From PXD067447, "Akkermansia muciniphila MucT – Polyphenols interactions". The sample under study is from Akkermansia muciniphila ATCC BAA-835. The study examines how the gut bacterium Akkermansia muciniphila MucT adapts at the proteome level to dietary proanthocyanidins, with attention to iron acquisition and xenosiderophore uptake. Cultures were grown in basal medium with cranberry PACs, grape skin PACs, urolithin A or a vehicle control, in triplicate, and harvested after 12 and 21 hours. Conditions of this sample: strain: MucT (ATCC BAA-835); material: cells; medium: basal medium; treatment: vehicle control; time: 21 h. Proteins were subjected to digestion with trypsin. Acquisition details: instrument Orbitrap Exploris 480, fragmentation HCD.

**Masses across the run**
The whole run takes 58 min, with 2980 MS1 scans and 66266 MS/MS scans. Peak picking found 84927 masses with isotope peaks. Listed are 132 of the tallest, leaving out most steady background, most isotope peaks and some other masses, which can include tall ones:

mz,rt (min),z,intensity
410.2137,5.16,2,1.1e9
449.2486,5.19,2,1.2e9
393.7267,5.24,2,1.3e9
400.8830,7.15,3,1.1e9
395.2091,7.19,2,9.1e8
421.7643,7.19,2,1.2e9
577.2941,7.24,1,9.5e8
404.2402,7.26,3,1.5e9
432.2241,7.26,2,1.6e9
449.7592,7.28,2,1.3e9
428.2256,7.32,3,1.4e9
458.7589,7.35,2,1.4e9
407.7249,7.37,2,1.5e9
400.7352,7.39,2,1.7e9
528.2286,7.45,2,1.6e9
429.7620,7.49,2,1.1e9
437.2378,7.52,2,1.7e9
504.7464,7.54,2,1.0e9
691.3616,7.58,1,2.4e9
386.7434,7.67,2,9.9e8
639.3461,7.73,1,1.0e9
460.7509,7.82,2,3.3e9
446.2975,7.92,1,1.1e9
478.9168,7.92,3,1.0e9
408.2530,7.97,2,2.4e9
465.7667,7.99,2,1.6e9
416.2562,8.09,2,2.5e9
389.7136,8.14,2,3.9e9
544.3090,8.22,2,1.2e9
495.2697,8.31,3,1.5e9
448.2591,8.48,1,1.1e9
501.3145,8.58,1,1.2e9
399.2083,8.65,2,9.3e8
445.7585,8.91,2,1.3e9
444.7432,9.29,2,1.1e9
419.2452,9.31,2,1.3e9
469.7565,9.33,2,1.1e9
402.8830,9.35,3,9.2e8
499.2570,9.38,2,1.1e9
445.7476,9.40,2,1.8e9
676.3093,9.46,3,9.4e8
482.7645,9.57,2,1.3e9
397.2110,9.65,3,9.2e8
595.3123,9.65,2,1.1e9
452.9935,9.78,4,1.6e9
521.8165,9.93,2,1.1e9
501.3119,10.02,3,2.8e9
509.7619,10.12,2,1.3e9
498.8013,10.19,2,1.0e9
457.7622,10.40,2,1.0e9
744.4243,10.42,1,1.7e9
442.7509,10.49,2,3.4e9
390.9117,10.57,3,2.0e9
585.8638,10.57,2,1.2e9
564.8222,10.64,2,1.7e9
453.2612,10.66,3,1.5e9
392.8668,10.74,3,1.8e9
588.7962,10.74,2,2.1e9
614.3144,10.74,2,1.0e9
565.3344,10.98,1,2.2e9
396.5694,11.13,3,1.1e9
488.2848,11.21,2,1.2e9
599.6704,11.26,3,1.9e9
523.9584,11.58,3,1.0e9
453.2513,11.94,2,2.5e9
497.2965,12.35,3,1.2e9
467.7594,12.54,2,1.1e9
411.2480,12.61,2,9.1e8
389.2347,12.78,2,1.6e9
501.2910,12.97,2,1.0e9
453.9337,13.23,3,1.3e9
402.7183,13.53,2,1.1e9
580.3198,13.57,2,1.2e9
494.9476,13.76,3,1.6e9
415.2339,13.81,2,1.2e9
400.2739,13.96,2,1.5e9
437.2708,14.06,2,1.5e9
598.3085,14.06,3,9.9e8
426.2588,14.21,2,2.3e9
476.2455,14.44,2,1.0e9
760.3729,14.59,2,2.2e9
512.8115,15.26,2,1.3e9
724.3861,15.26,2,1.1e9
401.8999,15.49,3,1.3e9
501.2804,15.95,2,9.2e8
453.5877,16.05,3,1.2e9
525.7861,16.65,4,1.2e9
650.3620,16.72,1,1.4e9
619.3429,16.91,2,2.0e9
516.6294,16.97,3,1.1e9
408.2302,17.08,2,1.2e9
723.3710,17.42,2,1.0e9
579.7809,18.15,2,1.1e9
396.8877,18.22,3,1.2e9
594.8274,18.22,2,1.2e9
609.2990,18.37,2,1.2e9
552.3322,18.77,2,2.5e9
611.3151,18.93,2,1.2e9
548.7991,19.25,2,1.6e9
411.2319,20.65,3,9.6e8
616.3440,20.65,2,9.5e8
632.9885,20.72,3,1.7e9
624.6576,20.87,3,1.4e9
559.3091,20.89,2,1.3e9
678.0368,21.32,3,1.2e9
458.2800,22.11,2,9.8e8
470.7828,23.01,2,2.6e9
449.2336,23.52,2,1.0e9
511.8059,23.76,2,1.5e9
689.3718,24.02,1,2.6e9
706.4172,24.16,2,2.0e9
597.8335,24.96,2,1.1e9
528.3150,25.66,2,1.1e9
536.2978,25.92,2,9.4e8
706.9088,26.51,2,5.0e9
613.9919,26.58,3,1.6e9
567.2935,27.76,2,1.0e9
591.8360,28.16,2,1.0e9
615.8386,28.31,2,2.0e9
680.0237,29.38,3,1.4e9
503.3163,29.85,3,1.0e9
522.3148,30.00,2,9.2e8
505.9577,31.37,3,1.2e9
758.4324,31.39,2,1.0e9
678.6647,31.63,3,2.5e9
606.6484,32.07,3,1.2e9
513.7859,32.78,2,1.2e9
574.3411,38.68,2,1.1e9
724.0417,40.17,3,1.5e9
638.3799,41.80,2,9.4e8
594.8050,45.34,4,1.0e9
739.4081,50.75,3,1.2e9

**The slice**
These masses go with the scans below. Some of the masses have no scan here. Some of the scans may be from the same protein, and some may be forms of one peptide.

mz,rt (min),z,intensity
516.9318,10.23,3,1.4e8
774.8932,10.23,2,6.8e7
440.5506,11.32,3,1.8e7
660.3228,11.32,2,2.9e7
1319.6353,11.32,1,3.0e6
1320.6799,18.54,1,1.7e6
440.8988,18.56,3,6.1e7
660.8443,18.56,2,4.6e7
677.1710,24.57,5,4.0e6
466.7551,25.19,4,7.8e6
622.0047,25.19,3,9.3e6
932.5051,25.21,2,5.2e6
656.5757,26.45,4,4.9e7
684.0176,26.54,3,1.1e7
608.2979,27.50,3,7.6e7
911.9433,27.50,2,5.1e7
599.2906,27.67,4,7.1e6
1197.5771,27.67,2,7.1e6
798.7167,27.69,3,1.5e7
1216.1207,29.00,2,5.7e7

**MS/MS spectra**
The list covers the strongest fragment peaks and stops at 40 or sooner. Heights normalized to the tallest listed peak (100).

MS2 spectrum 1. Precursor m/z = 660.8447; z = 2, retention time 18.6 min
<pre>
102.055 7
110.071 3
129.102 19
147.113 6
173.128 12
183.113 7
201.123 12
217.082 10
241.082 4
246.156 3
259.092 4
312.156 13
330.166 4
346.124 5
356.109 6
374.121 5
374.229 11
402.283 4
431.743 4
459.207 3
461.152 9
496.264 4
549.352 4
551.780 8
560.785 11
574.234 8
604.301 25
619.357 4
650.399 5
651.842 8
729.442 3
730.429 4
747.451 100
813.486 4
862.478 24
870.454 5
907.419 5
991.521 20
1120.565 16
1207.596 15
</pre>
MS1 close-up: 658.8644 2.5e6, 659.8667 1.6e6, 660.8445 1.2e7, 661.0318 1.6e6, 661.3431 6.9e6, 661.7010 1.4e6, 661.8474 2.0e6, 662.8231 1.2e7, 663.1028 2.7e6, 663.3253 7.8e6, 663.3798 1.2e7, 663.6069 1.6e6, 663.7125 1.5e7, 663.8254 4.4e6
Peak annotations:
  147.113 y1 +K
  402.283 y3 +RV
  549.352 y4 +F
  650.399 y5 +T
  747.451 y6 +P
  374.229 y6++
  862.478 y7 +D
  431.743 y7++
  991.521 y8 +E
  496.264 y8++
  1120.565 y9 +E
  560.785 y9++
  1207.596 y10 +S
  604.301 y10++
  201.123 b2 +LS
  330.166 b3 +E
  459.207 b4 +E
  574.234 b5 +D
  129.102 y1-H2O
  729.442 y6-H2O
  730.429 y6-NH3
  551.780 y9-H2O++
  183.113 b2-H2O
  312.156 b3-H2O
  173.128 a2
  651.842 parent-H2O++
  217.082 int SE
  241.082 int EE-H2O
  259.092 int EE
  346.124 int SEE
  356.109 int EED-H2O
  374.121 int EED
  461.152 int SEED
  102.055 E immonium
Putative peptide: LSEEDPTFRVK
Probability correct: 0.99
Protein: Elongation factor G (fusA, B2UMU2)

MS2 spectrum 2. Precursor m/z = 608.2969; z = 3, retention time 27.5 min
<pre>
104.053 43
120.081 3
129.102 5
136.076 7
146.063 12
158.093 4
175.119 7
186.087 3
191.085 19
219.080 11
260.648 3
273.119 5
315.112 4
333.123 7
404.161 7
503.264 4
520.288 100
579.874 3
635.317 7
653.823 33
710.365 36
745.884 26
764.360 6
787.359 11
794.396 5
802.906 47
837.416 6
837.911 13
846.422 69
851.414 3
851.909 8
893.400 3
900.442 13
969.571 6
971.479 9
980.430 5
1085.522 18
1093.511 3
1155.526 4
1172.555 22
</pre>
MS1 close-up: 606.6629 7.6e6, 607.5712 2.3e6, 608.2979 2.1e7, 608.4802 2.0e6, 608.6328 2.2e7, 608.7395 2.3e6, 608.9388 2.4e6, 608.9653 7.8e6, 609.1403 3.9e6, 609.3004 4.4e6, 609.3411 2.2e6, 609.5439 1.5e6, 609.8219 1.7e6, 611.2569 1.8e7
Peak annotations:
  175.119 y1 +R
  520.288 y4 +PTF
  260.648 y4++
  635.317 y5 +D
  764.360 y6 +E
  893.400 y7 +E
  980.430 y8 +S
  1093.511 y9 +L
  653.823 y11++ +GR
  710.365 y12++ +L
  745.884 y13++ +A
  802.906 y14++ +N
  846.422 y15++ +S
  219.080 b2 +MS
  333.123 b3 +N
  404.161 b4 +A
  158.093 y1-NH3
  503.264 y4-NH3
  794.396 y14-NH3++
  837.416 y15-H2O++
  837.911 y15-NH3++
  315.112 b3-H2O
  191.085 a2
  186.087 int NA
  273.119 int SNA
  104.053 M immonium
  120.081 F immonium
Putative peptide: MSNALGRLSEEDPTFR
Probability correct: 0.99
Protein: Elongation factor G (fusA, B2UMU2)

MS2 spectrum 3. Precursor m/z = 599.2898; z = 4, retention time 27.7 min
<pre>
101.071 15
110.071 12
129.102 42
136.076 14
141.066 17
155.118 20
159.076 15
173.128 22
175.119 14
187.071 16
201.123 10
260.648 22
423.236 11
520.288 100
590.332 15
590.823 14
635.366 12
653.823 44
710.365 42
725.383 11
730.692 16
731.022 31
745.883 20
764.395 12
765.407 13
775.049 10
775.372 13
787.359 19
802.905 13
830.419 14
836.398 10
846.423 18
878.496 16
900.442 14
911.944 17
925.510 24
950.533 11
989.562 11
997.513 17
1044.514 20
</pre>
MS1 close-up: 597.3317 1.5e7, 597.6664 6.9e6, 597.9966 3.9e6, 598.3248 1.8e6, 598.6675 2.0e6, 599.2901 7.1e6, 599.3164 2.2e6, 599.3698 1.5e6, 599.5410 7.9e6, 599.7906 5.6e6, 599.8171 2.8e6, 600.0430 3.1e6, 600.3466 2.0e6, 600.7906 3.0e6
Against scan 2, this peptide measures about 571.26 Da heavier. Recurring here: scan 2's y1, y4, y4++, y11++, y12++, y13++, y14++ and y15++.
Peak annotations:
  175.119 y1 +R
  423.236 y3 +TF
  520.288 y4 +P
  260.648 y4++
  653.823 y11++
  710.365 y12++ +L
  745.883 y13++ +A
  802.905 y14++ +N
  846.423 y15++ +S
  911.944 y16++ +M
  187.071 b2 +AD
  159.076 a2
  173.128 int LS-CO
  201.123 int LS
  101.071 Q immonium
Putative peptide: ADQEKMSNALGRLSEEDPTFR
Probability correct: 0.99
Protein: Elongation factor G (fusA, B2UMU2)

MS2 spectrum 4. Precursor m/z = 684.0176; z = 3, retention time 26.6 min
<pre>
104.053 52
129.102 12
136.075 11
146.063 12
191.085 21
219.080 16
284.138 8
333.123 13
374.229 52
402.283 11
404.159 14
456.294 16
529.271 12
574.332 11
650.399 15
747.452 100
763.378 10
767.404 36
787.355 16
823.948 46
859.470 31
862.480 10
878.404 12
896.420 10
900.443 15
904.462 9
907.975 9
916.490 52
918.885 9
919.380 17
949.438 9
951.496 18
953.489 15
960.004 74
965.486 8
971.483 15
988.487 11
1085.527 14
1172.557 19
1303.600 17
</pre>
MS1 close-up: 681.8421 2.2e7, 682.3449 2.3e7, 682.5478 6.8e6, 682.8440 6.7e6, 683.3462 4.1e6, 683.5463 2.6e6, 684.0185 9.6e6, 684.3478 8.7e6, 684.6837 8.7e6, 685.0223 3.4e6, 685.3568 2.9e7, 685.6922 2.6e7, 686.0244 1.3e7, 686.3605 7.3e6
Relative to scan 2, this peptide measures about 227.16 Da heavier. Recurring here: scan 2's b2, b3 and b4. Moved by the same mass, divided by the ion's charge: scan 2's y1 to 402.283 (y3 here), y4 to 747.452 (y6 here), y4++ to 374.229 (y6++ here), y5 to 862.480 (y7 here), y11++ to 767.404 (y13++ here).
Peak annotations:
  402.283 y3 +RVK
  650.399 y5 +TF
  747.452 y6 +P
  374.229 y6++
  862.480 y7 +D
  767.404 y13++
  823.948 y14++ +L
  859.470 y15++ +A
  916.490 y16++ +N
  960.004 y17++ +S
  219.080 b2 +MS
  333.123 b3 +N
  404.159 b4 +A
  1303.600 b12
  129.102 y1-H2O
  907.975 y16-NH3++
  951.496 y17-NH3++
  191.085 a2
  104.053 M immonium
Putative peptide: MSNALGRLSEEDPTFRVK
Probability correct: 0.99
Protein: Elongation factor G (fusA, B2UMU2)
Likely co-fragmented peptide: LRDGYPGSAALADAYPDAAR [z=3] - y5 529.271, y7 763.378, y8 878.404, y9 949.438, b10 988.487

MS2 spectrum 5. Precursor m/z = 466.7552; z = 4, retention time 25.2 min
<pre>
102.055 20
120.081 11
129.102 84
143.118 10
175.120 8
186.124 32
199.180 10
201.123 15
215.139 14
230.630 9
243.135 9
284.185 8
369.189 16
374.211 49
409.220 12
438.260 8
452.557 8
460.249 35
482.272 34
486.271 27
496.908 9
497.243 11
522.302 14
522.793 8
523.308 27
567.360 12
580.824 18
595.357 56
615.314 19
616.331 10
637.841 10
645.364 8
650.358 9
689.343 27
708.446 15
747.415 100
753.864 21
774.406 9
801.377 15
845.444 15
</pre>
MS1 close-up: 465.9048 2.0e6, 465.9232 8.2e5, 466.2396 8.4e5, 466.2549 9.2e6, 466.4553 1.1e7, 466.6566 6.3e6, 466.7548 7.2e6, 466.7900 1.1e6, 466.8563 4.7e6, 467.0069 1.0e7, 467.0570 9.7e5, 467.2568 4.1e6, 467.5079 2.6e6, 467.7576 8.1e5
Peak annotations:
  175.120 y1 +R
  409.220 y3 +AY
  522.302 y4 +I
  650.358 y5 +Q
  747.415 y6 +P
  374.211 y6++
  438.260 y7++ +K
  523.308 y9++ +IG
  580.824 y10++ +D
  845.444 b15++
  486.271 b4-H2O
  615.314 b5-H2O
  801.377 b7-H2O
  102.055 a1
  186.124 int GK
  120.081 F immonium
Putative peptide: EFKVEADIGKPQIAYR
Probability correct: 0.99
Protein: Elongation factor G (fusA, B2UMU2)
Likely co-fragmented peptide: PRDIIILECTEAKAEGKPTSR [z=5] - b3 369.189, y4 460.249, b4 482.272, b5 595.357, y6 645.364, y7 774.406

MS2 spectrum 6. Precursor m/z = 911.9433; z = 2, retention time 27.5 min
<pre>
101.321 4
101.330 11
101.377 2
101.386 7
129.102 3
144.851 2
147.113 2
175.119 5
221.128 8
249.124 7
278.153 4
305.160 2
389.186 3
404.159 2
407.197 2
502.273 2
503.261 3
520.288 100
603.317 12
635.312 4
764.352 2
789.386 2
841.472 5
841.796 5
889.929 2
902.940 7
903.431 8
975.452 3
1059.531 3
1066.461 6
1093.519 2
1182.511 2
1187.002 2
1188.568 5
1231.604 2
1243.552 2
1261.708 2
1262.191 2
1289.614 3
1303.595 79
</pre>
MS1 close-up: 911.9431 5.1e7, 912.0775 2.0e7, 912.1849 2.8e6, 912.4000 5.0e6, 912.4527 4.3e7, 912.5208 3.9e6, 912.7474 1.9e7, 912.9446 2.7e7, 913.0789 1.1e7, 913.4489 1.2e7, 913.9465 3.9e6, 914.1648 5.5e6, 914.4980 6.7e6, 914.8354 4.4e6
The same neutral mass as scan 2, at another charge and at about the same time. The peaks in common include that scan's b4, y1, y4, y5, y6 and y9.
Peak annotations:
  175.119 y1 +R
  520.288 y4 +PTF
  635.312 y5 +D
  764.352 y6 +E
  1093.519 y9 +LSE
  404.159 b4
  1059.531 b10
  1188.568 b11 +E
  1303.595 b12 +D
  305.160 y2-NH3
  502.273 y4-H2O
  503.261 y4-NH3
  1231.604 y10-H2O
  1289.614 y11-NH3
  902.940 parent-H2O++
  903.431 parent-NH3++
  221.128 int TF-CO
  249.124 int TF
Putative peptide: MSNALGRLSEEDPTFR
Probability correct: 0.90
Protein: Elongation factor G (fusA, B2UMU2)

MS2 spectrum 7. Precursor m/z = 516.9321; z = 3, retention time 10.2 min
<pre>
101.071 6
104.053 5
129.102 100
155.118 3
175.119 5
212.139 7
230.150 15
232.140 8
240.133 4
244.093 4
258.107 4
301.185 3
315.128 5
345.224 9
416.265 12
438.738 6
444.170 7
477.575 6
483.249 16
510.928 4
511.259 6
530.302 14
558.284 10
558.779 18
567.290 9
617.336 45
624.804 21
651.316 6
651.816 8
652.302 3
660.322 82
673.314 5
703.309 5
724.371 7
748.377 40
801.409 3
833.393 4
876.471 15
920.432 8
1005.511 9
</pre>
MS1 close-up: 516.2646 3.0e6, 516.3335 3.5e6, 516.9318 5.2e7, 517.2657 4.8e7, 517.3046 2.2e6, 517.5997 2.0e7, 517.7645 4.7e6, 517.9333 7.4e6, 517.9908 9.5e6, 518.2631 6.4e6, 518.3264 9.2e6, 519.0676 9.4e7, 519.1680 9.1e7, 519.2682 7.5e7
Peak annotations:
  175.119 y1 +R
  232.140 y2 +G
  345.224 y3 +L
  416.265 y4 +A
  530.302 y5 +N
  617.336 y6 +S
  748.377 y7 +M
  876.471 y8 +K
  438.738 y8++
  1005.511 y9 +E
  567.290 y10++ +Q
  624.804 y11++ +D
  660.322 y12++ +A
  724.371 y13++ +K
  483.249 y13+++
  230.150 b2 +TK
  301.185 b3 +A
  673.314 b6 +DQE
  801.409 b7 +K
  558.284 y10-H2O++
  558.779 y10-NH3++
  651.316 y12-H2O++
  212.139 b2-H2O
  510.928 parent-H2O+++
  511.259 parent-NH3+++
  244.093 int DQ
  258.107 int QE
  315.128 int ADQ
  444.170 int ADQE
  101.071 Q immonium
  104.053 M immonium
  651.816 y12-H2O++ M+1
Putative peptide: TKADQEKMSNALGR
Probability correct: 0.99
Protein: Elongation factor G (fusA, B2UMU2)

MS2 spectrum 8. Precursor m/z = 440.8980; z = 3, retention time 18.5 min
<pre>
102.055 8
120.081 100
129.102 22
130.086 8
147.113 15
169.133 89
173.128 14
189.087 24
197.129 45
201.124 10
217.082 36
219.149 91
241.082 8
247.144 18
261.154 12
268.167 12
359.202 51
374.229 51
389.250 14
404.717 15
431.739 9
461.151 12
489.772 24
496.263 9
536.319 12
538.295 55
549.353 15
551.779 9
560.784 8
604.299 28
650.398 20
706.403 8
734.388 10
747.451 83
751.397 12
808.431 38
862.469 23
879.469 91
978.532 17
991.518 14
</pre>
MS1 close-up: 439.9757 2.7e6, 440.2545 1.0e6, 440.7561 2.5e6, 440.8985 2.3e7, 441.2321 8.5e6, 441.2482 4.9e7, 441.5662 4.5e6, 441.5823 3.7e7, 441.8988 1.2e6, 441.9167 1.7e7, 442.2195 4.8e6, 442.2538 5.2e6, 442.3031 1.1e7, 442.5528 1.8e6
The same neutral mass as scan 1, in a different charge state and at about the same time. Recurring here: scan 1's y6, y6++, y7, y7++, y8, y8++, y9++ and y10++.
Peak annotations:
  147.113 y1 +K
  549.353 y4 +FRV
  650.398 y5 +T
  747.451 y6 +P
  374.229 y6++
  862.469 y7 +D
  431.739 y7++
  991.518 y8 +E
  496.263 y8++
  560.784 y9++ +E
  604.299 y10++ +S
  201.124 b2 +LS
  129.102 y1-H2O
  130.086 y1-NH3
  551.779 y9-H2O++
  173.128 a2
  461.151 int SEED
  102.055 E immonium
  120.081 F immonium
Putative peptide: LSEEDPTFRVK
Probability correct: 0.99
Protein: Elongation factor G (fusA, B2UMU2)
Likely co-fragmented peptide: FVPVAGGSAFKNK [z=3] - b2 247.144, y2 261.154, y3 389.250, y4 536.319, y8 808.431, y9 879.469, y10 978.532

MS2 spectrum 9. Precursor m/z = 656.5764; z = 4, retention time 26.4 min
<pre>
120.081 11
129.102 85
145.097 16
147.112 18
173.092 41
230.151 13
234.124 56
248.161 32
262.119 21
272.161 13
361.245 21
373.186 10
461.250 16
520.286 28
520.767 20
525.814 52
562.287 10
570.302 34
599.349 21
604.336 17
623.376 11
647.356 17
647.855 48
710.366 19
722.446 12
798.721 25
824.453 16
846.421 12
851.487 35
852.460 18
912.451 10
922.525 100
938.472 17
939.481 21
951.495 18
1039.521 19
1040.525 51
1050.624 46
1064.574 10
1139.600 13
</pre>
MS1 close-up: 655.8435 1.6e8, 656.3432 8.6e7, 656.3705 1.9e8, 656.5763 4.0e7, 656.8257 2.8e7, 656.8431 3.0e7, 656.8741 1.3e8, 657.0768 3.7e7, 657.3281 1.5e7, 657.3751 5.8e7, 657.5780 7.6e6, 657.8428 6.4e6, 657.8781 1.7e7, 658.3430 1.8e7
Against scan 3, the neutral mass is about 229.15 Da heavier. Shared peaks include that scan's y4, y12++ and y15++.
Peak annotations:
  520.286 y4
  710.366 y12++
  846.421 y15++ +SNA
  1040.525 y18++ +EKM
  798.721 y21+++ +ADQ
  230.151 b2 +TK
  120.081 F immonium
Putative peptide: TKADQEKMSNALGRLSEEDPTFR
Probability correct: 0.60
Protein: Elongation factor G (fusA, B2UMU2), if the peptide is right
Likely co-fragmented peptide: NFKAEVYVLTK [z=2] - y1 147.112, y2 248.161, b2 262.119, y3 361.245, b4 461.250, y5 623.376, y6 722.446, y7 851.487, y8 922.525, b8 951.495, y9 1050.624, b9 1064.574

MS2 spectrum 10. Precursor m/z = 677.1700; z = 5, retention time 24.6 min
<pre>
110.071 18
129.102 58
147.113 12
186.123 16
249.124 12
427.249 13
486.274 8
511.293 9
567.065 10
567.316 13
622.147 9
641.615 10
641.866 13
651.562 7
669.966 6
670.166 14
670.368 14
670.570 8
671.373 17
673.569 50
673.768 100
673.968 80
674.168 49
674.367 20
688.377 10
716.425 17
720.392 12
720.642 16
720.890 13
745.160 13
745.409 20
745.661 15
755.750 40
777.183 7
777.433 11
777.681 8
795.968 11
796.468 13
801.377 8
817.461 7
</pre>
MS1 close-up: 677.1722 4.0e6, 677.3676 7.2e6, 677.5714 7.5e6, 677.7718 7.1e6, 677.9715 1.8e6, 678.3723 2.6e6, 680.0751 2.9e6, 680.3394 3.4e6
Peak annotations:
  147.113 y1 +K
  716.425 y7
  427.249 y8++ +H
  511.293 y10++ +PA
  755.750 y21+++
  817.461 y23+++ +GK
  129.102 y1-H2O
  486.274 b4-H2O
  801.377 b7-H2O
  249.124 a2
  673.569 parent-H2O^5
  673.768 parent-NH3^5
  110.071 H immonium
  673.968 parent-NH3^5 M+1
  674.168 parent-NH3^5 M+2
  674.367 parent-NH3^5 M+3
Putative peptide: EFKVEADIGKPQIAYRETITAPAHGDGKLVK
Probability correct: 0.60
Protein: Elongation factor G (fusA, B2UMU2), if the peptide is right

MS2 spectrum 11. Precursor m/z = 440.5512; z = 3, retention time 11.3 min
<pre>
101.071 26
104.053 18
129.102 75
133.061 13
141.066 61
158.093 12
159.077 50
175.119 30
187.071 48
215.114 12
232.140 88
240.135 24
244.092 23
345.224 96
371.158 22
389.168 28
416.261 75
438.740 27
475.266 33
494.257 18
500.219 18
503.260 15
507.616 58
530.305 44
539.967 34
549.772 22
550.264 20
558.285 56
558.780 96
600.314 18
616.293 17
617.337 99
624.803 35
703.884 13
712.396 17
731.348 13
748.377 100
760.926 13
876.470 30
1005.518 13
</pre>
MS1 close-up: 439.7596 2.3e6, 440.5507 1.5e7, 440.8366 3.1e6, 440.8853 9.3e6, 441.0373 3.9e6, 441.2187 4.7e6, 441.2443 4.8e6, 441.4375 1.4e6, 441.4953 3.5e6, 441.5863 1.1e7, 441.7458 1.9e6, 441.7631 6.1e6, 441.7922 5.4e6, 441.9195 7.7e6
Against scan 7, the neutral mass is about 229.14 Da lighter. The peaks in common include that scan's y4, y5, y6, y7, y8, y8++, y9 and y11++.
Peak annotations:
  175.119 y1 +R
  232.140 y2 +G
  345.224 y3 +L
  416.261 y4 +A
  530.305 y5 +N
  617.337 y6 +S
  748.377 y7 +M
  876.470 y8 +K
  438.740 y8++
  1005.518 y9 +E
  503.260 y9++
  624.803 y11++ +DQ
  187.071 b2 +AD
  158.093 y1-NH3
  215.114 y2-NH3
  600.314 y6-NH3
  731.348 y7-NH3
  494.257 y9-H2O++
  558.285 y10-H2O++
  558.780 y10-NH3++
  616.293 y11-NH3++
  159.077 a2
  244.092 int DQ
  101.071 Q immonium
  104.053 M immonium
Putative peptide: ADQEKMSNALGR
Probability correct: 0.99
Protein: Elongation factor G (fusA, B2UMU2)

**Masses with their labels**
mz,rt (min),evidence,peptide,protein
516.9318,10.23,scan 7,TKADQEKMSNALGR,fusA
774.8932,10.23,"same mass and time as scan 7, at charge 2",TKADQEKMSNALGR,fusA
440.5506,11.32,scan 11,ADQEKMSNALGR,fusA
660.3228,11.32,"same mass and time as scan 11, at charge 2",ADQEKMSNALGR,fusA
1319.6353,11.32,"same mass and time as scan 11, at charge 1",ADQEKMSNALGR,fusA
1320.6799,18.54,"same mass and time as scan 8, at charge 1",LSEEDPTFRVK,fusA
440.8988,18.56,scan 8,LSEEDPTFRVK,fusA
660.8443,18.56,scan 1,LSEEDPTFRVK,fusA
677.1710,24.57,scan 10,EFKVEADIGKPQIAYRETITAPAHGDGKLVK (uncertain),"fusA, if the peptide is right"
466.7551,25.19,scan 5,EFKVEADIGKPQIAYR,fusA
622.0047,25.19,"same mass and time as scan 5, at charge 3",EFKVEADIGKPQIAYR,fusA
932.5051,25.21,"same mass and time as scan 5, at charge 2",EFKVEADIGKPQIAYR,fusA
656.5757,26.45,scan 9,TKADQEKMSNALGRLSEEDPTFR (uncertain),"fusA, if the peptide is right"
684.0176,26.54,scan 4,MSNALGRLSEEDPTFRVK,fusA
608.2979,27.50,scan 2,MSNALGRLSEEDPTFR,fusA
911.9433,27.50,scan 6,MSNALGRLSEEDPTFR,fusA
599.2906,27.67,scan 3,ADQEKMSNALGRLSEEDPTFR,fusA
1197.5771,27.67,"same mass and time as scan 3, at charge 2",ADQEKMSNALGRLSEEDPTFR,fusA
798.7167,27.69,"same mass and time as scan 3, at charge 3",ADQEKMSNALGRLSEEDPTFR,fusA
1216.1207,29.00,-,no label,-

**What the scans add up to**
- Scans 1, 2, 3, 4, 5, 6, 7, 8 and 11: 7 peptides of Elongation factor G (fusA, B2UMU2). These scans cover residues 439-463 and 491-506 of its 715 residues. Scans 9 and 10 may belong here too.